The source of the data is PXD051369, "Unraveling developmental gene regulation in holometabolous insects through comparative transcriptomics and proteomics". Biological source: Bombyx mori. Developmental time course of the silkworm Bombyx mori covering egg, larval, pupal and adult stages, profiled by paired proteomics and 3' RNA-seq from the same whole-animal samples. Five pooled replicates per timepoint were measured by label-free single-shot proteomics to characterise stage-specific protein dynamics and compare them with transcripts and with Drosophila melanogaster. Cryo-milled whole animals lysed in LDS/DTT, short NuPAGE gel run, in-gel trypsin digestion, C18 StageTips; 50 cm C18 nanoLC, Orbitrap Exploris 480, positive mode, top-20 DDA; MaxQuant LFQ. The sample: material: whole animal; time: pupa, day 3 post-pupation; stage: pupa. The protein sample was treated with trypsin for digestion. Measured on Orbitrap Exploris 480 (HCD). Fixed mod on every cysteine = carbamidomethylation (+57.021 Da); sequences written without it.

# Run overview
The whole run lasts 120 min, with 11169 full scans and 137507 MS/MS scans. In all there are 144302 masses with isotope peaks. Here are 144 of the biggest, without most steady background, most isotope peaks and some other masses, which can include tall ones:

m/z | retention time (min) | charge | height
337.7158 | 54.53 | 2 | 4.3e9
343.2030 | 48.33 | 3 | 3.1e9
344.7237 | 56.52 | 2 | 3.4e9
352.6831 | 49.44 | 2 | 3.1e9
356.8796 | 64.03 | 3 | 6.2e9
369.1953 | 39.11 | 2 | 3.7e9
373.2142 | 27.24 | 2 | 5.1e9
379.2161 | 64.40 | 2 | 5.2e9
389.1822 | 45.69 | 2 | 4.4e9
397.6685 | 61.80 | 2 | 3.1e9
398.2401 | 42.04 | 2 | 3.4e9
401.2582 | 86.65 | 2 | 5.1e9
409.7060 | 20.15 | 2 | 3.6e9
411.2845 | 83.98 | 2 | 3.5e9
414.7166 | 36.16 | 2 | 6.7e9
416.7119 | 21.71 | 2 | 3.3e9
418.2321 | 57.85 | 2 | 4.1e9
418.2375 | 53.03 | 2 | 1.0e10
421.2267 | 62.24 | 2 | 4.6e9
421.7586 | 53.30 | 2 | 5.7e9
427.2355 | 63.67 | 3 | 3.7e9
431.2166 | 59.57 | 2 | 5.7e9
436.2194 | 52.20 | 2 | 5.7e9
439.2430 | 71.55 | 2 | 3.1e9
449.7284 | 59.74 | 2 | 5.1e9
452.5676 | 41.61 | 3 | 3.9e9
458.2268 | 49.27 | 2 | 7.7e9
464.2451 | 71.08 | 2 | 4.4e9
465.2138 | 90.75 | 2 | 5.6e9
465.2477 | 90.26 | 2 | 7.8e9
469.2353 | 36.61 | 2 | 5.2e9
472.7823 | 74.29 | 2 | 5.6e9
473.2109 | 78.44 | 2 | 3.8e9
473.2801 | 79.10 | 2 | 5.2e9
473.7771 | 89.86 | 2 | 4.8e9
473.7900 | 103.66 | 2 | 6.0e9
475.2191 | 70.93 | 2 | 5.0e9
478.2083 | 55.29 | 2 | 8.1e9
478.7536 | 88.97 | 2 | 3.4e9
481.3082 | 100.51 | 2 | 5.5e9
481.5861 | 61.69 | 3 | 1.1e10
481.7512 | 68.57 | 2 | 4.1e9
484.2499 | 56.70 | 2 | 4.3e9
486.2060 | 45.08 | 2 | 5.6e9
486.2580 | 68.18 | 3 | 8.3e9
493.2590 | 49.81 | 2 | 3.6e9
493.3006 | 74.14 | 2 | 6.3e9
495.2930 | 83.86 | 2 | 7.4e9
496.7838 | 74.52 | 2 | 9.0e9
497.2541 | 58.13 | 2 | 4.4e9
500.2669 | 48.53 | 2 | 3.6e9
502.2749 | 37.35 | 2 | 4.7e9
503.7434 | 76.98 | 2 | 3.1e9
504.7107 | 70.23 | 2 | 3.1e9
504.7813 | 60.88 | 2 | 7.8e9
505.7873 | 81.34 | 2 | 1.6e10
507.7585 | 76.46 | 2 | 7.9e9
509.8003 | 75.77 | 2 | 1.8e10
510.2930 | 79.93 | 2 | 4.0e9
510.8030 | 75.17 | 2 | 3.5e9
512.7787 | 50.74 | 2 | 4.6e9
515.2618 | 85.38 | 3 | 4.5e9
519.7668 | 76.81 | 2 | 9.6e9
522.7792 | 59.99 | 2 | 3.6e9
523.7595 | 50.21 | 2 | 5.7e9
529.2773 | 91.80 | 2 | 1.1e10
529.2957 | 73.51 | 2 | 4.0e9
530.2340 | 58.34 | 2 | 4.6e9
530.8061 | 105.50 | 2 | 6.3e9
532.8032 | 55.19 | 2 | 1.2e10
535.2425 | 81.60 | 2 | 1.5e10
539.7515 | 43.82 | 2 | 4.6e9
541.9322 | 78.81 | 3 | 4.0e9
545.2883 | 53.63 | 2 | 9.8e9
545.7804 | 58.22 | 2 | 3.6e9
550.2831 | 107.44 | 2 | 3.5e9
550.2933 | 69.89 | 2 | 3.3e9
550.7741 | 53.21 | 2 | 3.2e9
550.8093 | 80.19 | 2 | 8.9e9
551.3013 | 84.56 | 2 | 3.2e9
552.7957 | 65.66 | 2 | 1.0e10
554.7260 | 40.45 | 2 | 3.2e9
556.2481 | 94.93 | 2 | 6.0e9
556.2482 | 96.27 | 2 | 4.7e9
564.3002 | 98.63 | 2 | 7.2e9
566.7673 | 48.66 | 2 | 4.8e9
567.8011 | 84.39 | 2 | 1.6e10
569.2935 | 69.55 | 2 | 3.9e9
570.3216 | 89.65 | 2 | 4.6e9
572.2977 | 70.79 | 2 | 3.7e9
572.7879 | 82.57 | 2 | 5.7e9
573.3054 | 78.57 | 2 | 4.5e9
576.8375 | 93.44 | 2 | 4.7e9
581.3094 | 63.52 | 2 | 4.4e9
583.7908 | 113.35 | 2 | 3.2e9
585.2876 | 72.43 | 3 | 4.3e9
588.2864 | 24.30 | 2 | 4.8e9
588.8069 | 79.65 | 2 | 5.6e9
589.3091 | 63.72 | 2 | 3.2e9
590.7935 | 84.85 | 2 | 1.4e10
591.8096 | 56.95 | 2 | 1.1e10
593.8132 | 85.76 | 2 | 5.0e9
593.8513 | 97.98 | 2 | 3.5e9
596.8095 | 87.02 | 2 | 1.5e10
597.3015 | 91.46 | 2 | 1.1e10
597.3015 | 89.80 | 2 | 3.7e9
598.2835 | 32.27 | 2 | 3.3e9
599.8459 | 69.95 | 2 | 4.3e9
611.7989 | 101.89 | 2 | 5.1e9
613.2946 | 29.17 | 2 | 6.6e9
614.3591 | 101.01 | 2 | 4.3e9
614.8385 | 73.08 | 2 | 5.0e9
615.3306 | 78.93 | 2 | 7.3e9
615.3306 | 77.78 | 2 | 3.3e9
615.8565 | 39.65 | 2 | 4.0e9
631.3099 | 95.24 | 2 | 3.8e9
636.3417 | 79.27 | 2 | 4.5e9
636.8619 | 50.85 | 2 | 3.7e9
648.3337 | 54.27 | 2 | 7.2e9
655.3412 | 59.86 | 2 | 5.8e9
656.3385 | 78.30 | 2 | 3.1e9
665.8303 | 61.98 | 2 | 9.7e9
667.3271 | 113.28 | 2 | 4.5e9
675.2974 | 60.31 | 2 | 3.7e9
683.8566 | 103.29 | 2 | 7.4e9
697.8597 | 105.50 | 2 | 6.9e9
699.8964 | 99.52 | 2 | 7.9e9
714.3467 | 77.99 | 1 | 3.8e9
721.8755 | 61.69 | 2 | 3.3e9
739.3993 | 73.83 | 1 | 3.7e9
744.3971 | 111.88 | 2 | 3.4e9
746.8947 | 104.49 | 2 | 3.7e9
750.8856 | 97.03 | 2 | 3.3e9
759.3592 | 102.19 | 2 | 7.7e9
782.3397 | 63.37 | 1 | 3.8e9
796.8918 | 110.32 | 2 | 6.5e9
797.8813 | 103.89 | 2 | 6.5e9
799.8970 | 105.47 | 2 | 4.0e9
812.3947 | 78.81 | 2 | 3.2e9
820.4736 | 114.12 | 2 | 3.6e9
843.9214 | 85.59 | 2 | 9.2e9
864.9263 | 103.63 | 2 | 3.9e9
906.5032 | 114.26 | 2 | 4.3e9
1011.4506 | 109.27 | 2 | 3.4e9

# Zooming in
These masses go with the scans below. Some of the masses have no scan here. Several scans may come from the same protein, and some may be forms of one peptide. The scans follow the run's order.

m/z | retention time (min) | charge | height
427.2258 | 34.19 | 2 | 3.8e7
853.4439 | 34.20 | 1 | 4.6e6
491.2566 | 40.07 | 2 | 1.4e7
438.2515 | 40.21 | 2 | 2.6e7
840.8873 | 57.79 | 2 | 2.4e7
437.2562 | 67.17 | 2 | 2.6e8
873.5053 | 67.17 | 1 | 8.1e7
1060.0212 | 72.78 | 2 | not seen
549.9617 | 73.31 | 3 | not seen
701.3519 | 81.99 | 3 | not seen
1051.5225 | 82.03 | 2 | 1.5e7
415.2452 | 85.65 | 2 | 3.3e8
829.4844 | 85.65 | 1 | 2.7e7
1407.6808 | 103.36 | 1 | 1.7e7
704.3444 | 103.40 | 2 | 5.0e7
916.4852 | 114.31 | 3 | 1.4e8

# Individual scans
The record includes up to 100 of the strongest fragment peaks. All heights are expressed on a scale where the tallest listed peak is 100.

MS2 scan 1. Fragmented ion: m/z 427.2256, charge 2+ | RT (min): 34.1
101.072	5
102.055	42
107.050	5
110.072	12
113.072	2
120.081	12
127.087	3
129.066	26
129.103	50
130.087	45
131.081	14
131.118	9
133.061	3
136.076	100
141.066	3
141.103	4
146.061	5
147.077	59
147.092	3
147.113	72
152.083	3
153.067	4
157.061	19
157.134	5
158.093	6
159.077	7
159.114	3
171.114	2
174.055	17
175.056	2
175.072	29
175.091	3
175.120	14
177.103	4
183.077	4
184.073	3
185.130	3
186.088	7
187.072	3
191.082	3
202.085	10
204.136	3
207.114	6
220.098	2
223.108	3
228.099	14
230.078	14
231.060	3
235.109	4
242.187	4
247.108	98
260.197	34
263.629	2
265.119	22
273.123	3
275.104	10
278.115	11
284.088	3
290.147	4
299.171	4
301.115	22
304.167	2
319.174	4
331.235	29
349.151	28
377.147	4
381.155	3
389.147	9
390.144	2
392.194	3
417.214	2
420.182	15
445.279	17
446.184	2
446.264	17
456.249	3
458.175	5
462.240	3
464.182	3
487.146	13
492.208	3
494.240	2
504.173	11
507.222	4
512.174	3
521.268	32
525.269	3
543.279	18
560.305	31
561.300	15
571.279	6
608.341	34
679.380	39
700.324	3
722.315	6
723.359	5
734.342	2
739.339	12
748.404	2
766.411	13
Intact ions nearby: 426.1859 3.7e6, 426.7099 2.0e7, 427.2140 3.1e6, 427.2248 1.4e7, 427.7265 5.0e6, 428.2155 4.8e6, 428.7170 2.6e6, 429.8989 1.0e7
Top candidate: SSAYNALK (confidence 99%)
Protein: V-type proton ATPase subunit C (692828, Q2F673)
Assignments: y1-H2O 129.103; y1-NH3 130.087; imm(Y) 136.076; a2 147.077; y1 147.113; b2-H2O 157.061; b2 175.072; b3-H2O 228.099; y2-H2O 242.187; y2 260.197; internal NAL 299.171; y3 331.235; internal AYN 349.151; y4 445.279; internal YNAL 462.240; y5 608.341; y6 679.380; y7-H2O 748.404; y7 766.411

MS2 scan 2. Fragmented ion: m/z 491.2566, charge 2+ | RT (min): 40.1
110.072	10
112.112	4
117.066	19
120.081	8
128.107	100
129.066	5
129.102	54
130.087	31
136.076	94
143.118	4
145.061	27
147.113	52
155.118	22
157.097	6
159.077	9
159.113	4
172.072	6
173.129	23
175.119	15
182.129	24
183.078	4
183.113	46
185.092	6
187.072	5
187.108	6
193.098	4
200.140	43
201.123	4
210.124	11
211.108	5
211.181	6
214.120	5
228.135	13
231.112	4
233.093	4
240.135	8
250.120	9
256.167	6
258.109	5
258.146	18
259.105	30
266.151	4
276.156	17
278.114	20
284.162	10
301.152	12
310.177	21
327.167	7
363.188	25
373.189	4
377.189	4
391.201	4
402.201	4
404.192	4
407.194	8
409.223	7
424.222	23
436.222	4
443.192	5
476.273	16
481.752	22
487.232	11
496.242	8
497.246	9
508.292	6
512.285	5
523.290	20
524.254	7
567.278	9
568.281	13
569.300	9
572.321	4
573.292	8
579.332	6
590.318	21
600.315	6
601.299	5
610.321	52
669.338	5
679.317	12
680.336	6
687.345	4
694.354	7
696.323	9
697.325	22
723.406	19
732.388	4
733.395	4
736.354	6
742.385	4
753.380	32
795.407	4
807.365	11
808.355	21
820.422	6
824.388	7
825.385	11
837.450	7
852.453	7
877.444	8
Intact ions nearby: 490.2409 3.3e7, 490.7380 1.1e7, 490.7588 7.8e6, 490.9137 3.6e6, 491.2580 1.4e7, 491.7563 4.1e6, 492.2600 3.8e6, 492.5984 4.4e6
Top candidate: SGNLSVNYK (confidence 99%)
Protein: V-type proton ATPase subunit C (692828, Q2F673)
Assignments: a2 117.066; y1-H2O 129.102; y1-NH3 130.087; imm(Y) 136.076; b2 145.061; y1 147.113; a3 231.112; b3 259.105; internal SVN 301.152; y2 310.177; y3-NH3 407.194; y3 424.222; y4 523.290; y5 610.321; y6 723.406; y7-NH3 820.422; y7 837.450; y8-NH3 877.444
Probable co-eluting peptide: QVYNLSEK [z=2] - b2 228.135; y2 276.156; y3 363.188; b3 391.201; y4 476.273; y5 590.318; y6 753.380; y7 852.453

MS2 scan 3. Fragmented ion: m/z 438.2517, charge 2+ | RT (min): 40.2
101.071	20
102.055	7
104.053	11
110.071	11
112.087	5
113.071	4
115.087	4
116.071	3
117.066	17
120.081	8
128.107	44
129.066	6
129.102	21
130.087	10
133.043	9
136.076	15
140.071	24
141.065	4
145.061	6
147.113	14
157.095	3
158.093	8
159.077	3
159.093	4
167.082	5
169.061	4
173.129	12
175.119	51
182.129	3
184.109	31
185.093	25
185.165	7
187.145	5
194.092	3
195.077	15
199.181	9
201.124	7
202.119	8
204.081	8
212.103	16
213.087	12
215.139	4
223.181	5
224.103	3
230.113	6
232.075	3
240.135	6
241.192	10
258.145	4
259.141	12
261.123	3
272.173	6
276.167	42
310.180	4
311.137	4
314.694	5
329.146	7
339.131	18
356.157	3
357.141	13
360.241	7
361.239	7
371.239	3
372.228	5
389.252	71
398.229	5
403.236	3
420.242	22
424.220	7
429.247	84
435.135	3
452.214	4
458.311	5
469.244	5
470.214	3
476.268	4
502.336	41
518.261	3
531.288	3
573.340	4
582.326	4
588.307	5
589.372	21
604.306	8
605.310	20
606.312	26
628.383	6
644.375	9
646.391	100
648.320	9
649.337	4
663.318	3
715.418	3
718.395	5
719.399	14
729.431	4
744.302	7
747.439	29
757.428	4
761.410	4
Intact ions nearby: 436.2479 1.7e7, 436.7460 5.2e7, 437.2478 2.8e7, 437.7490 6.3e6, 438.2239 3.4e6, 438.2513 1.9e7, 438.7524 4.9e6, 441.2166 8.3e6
Top candidate: QTGSLLTR (confidence 99%)
Protein: V-type proton ATPase subunit C (692828, Q2F673)
Assignments: a1 101.071; imm(R-NH3) 112.087; internal GS-CO 117.066; internal TG-H2O 141.065; internal GS 145.061; y1-NH3 158.093; internal TG 159.077; internal SL-CO 173.129; y1 175.119; internal LT-CO 187.145; internal SL 201.124; a2 202.119; b2-H2O 212.103; b2-NH3 213.087; internal LT 215.139; b2 230.113; internal GSL-H2O 240.135; internal GSL 258.145; a3 259.141; y2 276.167; y6-H2O++ 314.694; b4-H2O 356.157; b4-NH3 357.141; y3-H2O 371.239; y3-NH3 372.228; y3 389.252; precursor-H2O++ 429.247; b5-H2O 469.244; y4 502.336; b6-H2O 582.326; y5 589.372; y6-H2O 628.383; y6 646.391; y7-H2O 729.431; y7 747.439

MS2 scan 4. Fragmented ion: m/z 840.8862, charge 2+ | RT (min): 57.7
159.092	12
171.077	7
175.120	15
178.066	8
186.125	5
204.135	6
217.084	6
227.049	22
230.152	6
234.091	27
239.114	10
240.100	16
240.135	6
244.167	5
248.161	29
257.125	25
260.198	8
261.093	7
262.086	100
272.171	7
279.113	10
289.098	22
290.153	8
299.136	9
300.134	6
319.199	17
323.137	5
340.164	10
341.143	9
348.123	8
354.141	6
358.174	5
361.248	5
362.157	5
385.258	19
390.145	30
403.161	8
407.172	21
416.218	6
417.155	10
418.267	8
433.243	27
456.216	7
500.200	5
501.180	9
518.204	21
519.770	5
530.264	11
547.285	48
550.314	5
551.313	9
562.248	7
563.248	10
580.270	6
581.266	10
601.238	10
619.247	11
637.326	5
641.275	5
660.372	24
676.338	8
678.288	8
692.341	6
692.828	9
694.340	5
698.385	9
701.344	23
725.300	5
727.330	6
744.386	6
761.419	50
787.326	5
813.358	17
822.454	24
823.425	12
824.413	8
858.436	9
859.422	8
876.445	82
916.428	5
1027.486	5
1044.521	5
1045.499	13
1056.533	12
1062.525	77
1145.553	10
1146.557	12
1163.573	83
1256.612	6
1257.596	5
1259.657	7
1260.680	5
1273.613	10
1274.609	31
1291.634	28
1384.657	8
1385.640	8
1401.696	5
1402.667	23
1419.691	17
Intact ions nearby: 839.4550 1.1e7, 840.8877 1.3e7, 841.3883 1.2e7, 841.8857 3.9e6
Top candidate: TCQQTWDTLNNATK (confidence 99%)
Protein: V-type proton ATPase subunit C (692828, Q2F673)
Assignments: imm(W) 159.092; internal DT 217.084; y2-H2O 230.152; a2 234.091; y2 248.161; internal QQ 257.125; b2 262.086; internal CQ 289.098; internal NNA 300.134; y3 319.199; internal QQT-H2O 340.164; internal QQT 358.174; b3 390.145; internal TWD 403.161; y4-NH3 416.218; internal CQQ 417.155; y4 433.243; b4-NH3 501.180; b4 518.204; y5-NH3 530.264; y5 547.285; b5-H2O 601.238; b5 619.247; y6 660.372; y12-H2O++ 701.344; y7-NH3 744.386; y7 761.419; b6-H2O 787.326; y8-H2O 858.436; y8-NH3 859.422; y8 876.445; y9-H2O 1044.521; y9-NH3 1045.499; y9 1062.525; y10-H2O 1145.553; y10-H2O isotope 1146.557; y10 1163.573; y11-H2O 1273.613; y11-NH3 1274.609; y11 1291.634; y12-NH3 1402.667; y12 1419.691

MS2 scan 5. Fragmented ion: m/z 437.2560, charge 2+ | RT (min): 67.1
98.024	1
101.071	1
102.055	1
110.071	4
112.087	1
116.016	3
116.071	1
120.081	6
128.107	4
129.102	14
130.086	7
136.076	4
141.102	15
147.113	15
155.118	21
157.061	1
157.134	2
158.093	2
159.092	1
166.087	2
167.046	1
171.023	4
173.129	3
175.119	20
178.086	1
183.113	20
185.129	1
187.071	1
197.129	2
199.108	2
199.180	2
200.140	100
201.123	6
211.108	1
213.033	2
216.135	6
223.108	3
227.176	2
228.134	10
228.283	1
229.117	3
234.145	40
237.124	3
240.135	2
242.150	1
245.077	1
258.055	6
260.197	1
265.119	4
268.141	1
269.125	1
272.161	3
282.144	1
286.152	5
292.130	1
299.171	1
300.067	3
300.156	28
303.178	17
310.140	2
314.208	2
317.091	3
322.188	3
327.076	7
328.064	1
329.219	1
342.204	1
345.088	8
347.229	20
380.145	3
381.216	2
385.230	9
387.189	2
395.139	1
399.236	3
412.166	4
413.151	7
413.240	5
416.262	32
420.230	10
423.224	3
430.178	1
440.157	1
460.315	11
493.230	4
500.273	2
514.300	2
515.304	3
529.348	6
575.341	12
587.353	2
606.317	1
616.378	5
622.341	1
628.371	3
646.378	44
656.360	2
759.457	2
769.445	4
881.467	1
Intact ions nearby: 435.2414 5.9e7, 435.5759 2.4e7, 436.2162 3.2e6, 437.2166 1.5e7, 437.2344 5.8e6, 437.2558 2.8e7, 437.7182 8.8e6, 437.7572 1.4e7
Top candidate: NIADIISK (confidence 99%)
Protein: V-type proton ATPase subunit C (692828, Q2F673)
Assignments: y1-H2O 129.102; y1-NH3 130.086; y1 147.113; internal IA-CO 157.134; internal IS-CO 173.129; internal IS-H2O 183.113; internal IA 185.129; internal AD 187.071; internal II-CO 199.180; a2 200.140; internal IS 201.123; b2-NH3 211.108; y2-H2O 216.135; internal II 227.176; b2 228.134; internal DI 229.117; y2 234.145; b3-NH3 282.144; b3 299.171; internal IAD 300.156; internal IIS 314.208; y3-H2O 329.219; internal DII 342.204; y3 347.229; internal IADI 413.240; y4 460.315; y5 575.341; y6-H2O 628.371; y6 646.378; y7 759.457

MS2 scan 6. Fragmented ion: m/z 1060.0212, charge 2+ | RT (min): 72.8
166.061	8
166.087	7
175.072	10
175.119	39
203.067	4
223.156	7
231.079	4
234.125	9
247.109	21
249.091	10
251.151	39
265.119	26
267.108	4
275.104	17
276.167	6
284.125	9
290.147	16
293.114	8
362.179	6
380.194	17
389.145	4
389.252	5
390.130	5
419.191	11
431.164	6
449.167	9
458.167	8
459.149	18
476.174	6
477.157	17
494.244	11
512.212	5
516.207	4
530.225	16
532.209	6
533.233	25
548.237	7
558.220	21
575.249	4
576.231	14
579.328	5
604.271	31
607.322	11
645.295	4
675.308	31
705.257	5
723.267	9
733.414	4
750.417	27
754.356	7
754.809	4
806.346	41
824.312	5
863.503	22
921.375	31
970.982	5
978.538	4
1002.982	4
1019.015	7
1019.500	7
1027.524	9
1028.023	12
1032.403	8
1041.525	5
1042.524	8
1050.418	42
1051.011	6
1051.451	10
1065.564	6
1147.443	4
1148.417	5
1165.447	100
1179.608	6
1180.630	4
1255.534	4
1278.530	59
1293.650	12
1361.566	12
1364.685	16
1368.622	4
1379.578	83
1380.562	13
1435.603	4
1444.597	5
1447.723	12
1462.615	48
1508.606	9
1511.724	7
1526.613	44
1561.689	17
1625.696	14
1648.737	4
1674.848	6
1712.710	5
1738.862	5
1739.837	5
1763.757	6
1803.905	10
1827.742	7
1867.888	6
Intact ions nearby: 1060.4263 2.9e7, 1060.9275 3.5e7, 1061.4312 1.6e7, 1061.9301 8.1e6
Top candidate: LHENLM[Oxidation]ANNSDLPTYLTR isolated at M+1 (confidence 99%)
Protein: V-type proton ATPase subunit C (692828, Q2F673)
Assignments: y1 175.119; a2 223.156; b2 251.151; y2 276.167; b3-H2O 362.179; b3 380.194; y3 389.252; b4 494.244; a5 579.328; b5 607.322; y6 750.417; b6 754.356; y7 863.503; y17-CH4SO++ 970.982; y8 978.538; y17++ 1002.982; precursor-CH4SO++ 1027.524; precursor-CH4SO++ isotope 1028.023; precursor-NH3++ 1051.011; y9 1065.564; y10 1179.608; b11 1255.534; y11 1293.650; y12 1364.685; b12 1368.622; y13-CH4SO 1447.723; y13 1511.724; y15-CH4SO 1674.848; y15 1738.862; y16-CH4SO 1803.905; y16 1867.888

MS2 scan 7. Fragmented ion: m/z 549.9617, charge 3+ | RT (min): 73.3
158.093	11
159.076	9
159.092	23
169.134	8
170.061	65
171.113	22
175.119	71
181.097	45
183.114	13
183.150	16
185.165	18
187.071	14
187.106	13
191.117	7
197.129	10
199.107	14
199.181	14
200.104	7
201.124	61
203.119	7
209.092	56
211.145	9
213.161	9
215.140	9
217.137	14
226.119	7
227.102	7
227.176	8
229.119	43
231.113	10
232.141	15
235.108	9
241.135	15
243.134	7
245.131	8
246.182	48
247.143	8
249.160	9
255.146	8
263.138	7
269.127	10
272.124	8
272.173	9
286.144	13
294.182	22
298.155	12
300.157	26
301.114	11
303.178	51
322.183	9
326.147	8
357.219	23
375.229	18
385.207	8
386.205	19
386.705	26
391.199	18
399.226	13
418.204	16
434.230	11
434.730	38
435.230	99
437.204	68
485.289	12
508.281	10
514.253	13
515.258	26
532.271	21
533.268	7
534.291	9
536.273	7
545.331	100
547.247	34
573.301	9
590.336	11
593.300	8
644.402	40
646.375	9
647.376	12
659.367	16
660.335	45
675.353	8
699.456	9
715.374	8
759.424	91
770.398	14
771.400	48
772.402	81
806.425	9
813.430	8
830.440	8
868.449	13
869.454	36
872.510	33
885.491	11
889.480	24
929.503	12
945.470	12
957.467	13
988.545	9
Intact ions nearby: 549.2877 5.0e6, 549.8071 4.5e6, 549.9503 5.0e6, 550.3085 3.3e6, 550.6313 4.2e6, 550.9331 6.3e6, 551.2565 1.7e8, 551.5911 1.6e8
Top candidate: KVAQYLGEVLEDQR (confidence 90%)
Protein: V-type proton ATPase subunit C (692828, Q2F673)
Assignments: y1-NH3 158.093; y1 175.119; b2-NH3 211.145; y2 303.178; y3 418.204; y4 547.247; b5-NH3 573.301; b5 590.336; y5 660.335; b8 889.480; y8 945.470; b9 988.545

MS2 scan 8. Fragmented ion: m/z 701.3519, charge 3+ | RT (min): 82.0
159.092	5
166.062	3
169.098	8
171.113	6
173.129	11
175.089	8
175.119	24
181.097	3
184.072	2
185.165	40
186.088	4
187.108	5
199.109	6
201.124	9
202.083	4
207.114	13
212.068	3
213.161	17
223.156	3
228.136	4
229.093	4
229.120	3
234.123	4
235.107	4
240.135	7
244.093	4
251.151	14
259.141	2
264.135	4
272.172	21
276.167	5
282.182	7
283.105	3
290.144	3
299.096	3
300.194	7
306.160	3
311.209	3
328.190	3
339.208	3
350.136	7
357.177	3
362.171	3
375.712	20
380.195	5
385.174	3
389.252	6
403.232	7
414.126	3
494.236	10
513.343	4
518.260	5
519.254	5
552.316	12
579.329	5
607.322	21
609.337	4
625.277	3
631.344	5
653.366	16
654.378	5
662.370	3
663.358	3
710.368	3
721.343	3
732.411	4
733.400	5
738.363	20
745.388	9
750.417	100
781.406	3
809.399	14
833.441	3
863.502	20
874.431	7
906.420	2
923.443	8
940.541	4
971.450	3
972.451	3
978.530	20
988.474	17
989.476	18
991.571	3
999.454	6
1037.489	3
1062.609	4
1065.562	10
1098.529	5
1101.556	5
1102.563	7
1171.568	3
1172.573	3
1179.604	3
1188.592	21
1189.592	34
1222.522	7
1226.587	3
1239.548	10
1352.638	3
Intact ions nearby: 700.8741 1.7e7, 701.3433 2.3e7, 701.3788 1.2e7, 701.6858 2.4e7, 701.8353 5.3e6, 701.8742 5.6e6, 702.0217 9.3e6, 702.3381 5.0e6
Top candidate: LHENLMANNSDLPTYLTR (confidence 99%)
Protein: V-type proton ATPase subunit C (692828, Q2F673)
Assignments: internal PT-CO 171.113; y1 175.119; internal PT-H2O 181.097; internal NS-H2O 184.072; internal AN 186.088; internal PT 199.109; internal DL-CO 201.124; internal NS 202.083; a2 223.156; internal NL 228.136; internal NN 229.093; internal DL 229.120; internal EN 244.093; b2 251.151; y2-NH3 259.141; y2 276.167; internal ENL 357.177; internal PTY 362.171; y6++ 375.712; b3 380.195; y3 389.252; b4 494.236; y4 552.316; a5 579.329; b5 607.322; y5 653.366; a6 710.368; b6-NH3 721.343; y6-H2O 732.411; b6 738.363; y6 750.417; a7 781.406; b7 809.399; y7 863.502; b8-NH3 906.420; b8 923.443; y8 978.530; b9 1037.489; y9 1065.562; y10 1179.604; b11-NH3 1222.522; b11 1239.548; b12 1352.638
Probable co-eluting peptide: LVSLNENLDIDR [z=2] - b2 213.161; b3 300.194; y3 403.232; y4 518.260; y5 631.344; y6 745.388; y7 874.431; y8 988.474; y9 1101.556; y10 1188.592

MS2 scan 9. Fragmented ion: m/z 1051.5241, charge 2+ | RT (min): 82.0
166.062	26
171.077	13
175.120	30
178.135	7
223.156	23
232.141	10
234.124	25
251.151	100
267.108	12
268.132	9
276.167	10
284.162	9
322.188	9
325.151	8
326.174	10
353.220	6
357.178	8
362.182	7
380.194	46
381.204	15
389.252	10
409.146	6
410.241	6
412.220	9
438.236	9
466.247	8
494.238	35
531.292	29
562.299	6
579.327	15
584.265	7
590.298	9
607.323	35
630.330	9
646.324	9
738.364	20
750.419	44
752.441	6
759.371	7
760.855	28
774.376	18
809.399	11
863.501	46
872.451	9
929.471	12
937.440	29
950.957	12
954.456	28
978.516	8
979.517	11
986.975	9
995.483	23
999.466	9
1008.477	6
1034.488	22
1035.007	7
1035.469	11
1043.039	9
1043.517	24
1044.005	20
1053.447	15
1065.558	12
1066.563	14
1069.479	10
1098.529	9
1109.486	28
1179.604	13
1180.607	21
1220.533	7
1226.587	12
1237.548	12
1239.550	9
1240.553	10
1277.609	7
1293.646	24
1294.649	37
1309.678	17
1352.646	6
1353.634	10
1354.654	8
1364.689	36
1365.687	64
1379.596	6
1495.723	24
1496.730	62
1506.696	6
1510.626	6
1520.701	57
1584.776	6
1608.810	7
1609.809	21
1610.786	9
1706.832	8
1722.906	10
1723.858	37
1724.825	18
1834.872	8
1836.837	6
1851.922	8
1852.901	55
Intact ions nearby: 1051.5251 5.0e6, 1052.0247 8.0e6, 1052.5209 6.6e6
The same neutral mass as scan 8, at another charge and at about the same time. Shared peaks include that scan's b11, y1, y2, y3, y6, y7, y9 and y10.
Top candidate: LHENLMANNSDLPTYLTR (confidence 99%)
Protein: V-type proton ATPase subunit C (692828, Q2F673)
Assignments: y1 175.120; a2 223.156; b2 251.151; y2 276.167; internal DLP 326.174; internal ENL 357.178; b3-H2O 362.182; b3 380.194; y3 389.252; b4 494.238; a5 579.327; b5 607.323; b6 738.364; y6 750.419; b7 809.399; y7 863.501; y9 1065.558; y9 isotope 1066.563; y10 1179.604; b11 1239.550; b11 isotope 1240.553; y11 1293.646; y12 1364.689; y13 1495.723; y14 1608.810; y16-NH3 1834.872

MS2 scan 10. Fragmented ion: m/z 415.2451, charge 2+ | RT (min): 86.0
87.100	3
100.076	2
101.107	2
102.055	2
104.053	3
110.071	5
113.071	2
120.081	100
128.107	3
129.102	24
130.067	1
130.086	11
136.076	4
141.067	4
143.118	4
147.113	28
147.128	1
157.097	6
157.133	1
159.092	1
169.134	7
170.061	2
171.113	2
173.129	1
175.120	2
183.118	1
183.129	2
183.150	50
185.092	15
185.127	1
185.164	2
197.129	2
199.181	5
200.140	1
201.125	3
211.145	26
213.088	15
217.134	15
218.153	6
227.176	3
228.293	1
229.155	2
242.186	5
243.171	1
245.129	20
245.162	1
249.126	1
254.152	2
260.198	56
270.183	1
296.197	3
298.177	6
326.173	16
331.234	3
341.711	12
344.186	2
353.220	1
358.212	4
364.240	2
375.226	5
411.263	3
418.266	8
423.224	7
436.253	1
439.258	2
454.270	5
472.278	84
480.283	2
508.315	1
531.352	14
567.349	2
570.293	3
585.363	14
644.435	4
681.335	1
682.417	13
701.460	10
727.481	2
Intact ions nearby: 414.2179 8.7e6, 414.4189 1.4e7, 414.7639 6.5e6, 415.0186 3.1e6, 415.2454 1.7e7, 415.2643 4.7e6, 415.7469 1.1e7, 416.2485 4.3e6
Top candidate: FPIPDLK (confidence 99%)
Protein: V-type proton ATPase subunit C (692828, Q2F673)
Assignments: imm(K) 101.107; imm(F) 120.081; y1-H2O 129.102; y1-NH3 130.086; y1 147.113; internal PI-CO 183.150; internal PD-CO 185.092; internal PI 211.145; internal PD 213.088; a2 217.134; y2-H2O 242.186; y2-NH3 243.171; b2 245.129; y2 260.198; internal IPD 326.173; y6++ 341.711; b3 358.212; y3 375.226; internal PIPD 423.224; internal IPDL 439.258; y4-H2O 454.270; y4 472.278; y5-H2O 567.349; b5 570.293; y5 585.363; y6 682.417

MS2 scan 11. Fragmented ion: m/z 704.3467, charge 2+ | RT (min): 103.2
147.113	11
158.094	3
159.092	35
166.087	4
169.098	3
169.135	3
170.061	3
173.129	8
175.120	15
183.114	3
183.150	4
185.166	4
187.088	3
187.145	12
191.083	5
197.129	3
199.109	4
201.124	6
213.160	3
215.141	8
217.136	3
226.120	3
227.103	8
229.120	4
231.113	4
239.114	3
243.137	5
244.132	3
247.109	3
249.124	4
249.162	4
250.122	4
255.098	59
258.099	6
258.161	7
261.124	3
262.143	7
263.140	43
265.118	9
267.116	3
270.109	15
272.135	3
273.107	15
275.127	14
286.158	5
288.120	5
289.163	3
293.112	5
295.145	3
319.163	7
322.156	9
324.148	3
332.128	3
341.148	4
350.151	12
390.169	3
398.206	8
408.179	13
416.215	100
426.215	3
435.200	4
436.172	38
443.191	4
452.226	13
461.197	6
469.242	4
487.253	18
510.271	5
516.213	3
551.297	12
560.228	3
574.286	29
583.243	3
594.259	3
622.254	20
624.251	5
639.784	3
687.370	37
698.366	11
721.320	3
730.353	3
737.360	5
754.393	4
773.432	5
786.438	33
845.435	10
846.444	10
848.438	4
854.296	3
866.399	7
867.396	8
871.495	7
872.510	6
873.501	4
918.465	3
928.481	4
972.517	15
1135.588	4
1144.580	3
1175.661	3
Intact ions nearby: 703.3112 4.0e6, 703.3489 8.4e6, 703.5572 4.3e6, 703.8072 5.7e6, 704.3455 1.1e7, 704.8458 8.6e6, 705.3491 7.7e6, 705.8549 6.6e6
Top candidate: [Acetyl]-TEYWVISAPGDK (confidence 99%)
Protein: V-type proton ATPase subunit C (692828, Q2F673)
Assignments: y1 147.113; imm(W) 159.092; internal AP 169.098; internal IS-CO 173.129; internal IS-H2O 183.114; internal VI-CO 185.166; internal IS 201.124; internal VI 213.160; internal APG 226.120; y2-H2O 244.132; b2-H2O 255.098; internal WV-CO 258.161; y2 262.143; internal EY-CO 265.118; internal PGD 270.109; b2 273.107; internal WV 286.158; internal EY 293.112; y3 319.163; internal YW-CO 322.156; internal APGD 341.148; internal YW 350.151; y4-H2O 398.206; a3 408.179; y4 416.215; b3 436.172; y5-H2O 469.242; y5 487.253; y6 574.286; a4 594.259; b4 622.254; y7 687.370; b5 721.320; y8 786.438; y9 972.517; y10 1135.588

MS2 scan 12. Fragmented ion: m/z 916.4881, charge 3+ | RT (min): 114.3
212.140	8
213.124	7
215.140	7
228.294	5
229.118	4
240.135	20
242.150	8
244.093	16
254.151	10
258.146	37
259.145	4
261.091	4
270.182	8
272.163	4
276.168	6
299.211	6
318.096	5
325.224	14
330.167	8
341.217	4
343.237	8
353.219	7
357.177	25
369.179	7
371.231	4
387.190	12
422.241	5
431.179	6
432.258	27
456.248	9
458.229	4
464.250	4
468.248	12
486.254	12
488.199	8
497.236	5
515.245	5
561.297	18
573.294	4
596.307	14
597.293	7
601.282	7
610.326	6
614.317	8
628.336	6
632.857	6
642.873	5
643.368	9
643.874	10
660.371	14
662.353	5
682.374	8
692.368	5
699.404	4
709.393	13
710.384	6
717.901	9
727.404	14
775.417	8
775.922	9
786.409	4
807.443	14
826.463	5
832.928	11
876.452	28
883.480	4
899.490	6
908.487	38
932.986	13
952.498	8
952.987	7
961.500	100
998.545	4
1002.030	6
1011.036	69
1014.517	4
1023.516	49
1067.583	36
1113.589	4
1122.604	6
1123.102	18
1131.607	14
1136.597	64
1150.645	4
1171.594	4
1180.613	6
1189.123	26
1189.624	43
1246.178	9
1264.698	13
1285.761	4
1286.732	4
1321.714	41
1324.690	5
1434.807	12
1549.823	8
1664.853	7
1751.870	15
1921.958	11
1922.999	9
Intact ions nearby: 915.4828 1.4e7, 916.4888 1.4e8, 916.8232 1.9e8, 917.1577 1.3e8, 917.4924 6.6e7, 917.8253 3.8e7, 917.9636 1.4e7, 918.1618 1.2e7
Top candidate: VGTLDQLVGLSDDLGKLDTFVEGVTR (confidence 99%)
Protein: V-type proton ATPase subunit C (692828, Q2F673)
Assignments: internal TL 215.140; internal LD 229.118; b3-H2O 240.135; internal QL 242.150; internal DQ 244.093; internal GTL-H2O 254.151; b3 258.146; y2-NH3 259.145; internal LVG 270.182; internal GTL 272.163; y2 276.168; internal LGK 299.211; internal SDD 318.096; internal TLD 330.167; internal QLV 341.217; a4 343.237; b4-H2O 353.219; internal LDQ 357.177; b4 371.231; internal GTLD 387.190; internal LSDD 431.179; y4 432.258; internal DQLV 456.248; internal TLDQ 458.229; b5-H2O 468.248; b5 486.254; y5 561.297; b6-H2O 596.307; b6-NH3 597.293; b6 614.317; y11++ 632.857; y6 660.371; a7 699.404; b7-H2O 709.393; b7-NH3 710.384; y13++ 717.901; b7 727.404; y14++ 775.417; y14++ isotope 775.922; y7 807.443; b8 826.463; y15++ 832.928; y16++ 876.452; b9 883.480; y8 908.487; y17++ 932.986; y18-H2O++ 952.498; y18-NH3++ 952.987; y18++ 961.500; y19-H2O++ 1002.030; y19++ 1011.036; y9 1023.516; y20++ 1067.583; y21-H2O++ 1122.604; y21-NH3++ 1123.102; y21++ 1131.607; y10 1136.597; b12-H2O 1180.613; y22++ 1189.123; y22++ isotope 1189.624; y11 1264.698; y12 1321.714; y25++ 1324.690; y13 1434.807; y14 1549.823; y15 1664.853; y16 1751.870; y18 1921.958; b19-H2O 1922.999

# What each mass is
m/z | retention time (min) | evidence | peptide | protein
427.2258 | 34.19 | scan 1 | SSAYNALK | V-type proton ATPase subunit C (Q2F673)
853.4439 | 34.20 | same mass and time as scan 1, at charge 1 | SSAYNALK | V-type proton ATPase subunit C (Q2F673)
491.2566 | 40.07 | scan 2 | SGNLSVNYK | V-type proton ATPase subunit C (Q2F673)
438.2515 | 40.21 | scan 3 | QTGSLLTR | V-type proton ATPase subunit C (Q2F673)
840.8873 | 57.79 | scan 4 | TCQQTWDTLNNATK | V-type proton ATPase subunit C (Q2F673)
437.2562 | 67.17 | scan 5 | NIADIISK | V-type proton ATPase subunit C (Q2F673)
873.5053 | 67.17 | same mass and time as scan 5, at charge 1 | NIADIISK | V-type proton ATPase subunit C (Q2F673)
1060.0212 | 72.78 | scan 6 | LHENLM[Oxidation]ANNSDLPTYLTR isolated at M+1 | V-type proton ATPase subunit C (Q2F673)
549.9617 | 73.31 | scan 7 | KVAQYLGEVLEDQR | V-type proton ATPase subunit C (Q2F673)
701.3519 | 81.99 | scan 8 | LHENLMANNSDLPTYLTR | V-type proton ATPase subunit C (Q2F673)
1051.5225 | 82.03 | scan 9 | LHENLMANNSDLPTYLTR | V-type proton ATPase subunit C (Q2F673)
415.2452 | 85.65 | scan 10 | FPIPDLK | V-type proton ATPase subunit C (Q2F673)
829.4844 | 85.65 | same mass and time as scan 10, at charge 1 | FPIPDLK | V-type proton ATPase subunit C (Q2F673)
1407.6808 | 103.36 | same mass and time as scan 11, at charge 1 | [Acetyl]-TEYWVISAPGDK | V-type proton ATPase subunit C (Q2F673)
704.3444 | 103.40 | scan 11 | [Acetyl]-TEYWVISAPGDK | V-type proton ATPase subunit C (Q2F673)
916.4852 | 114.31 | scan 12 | VGTLDQLVGLSDDLGKLDTFVEGVTR | V-type proton ATPase subunit C (Q2F673)

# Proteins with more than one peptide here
- Scans 1, 2, 3, 4, 5, 6, 7, 8, 9, 10, 11 and 12: 10 peptides of V-type proton ATPase subunit C (692828, Q2F673). These scans cover residues 2-83, 86-103, 119-126, 139-146 and 156-163 of its 386 residues.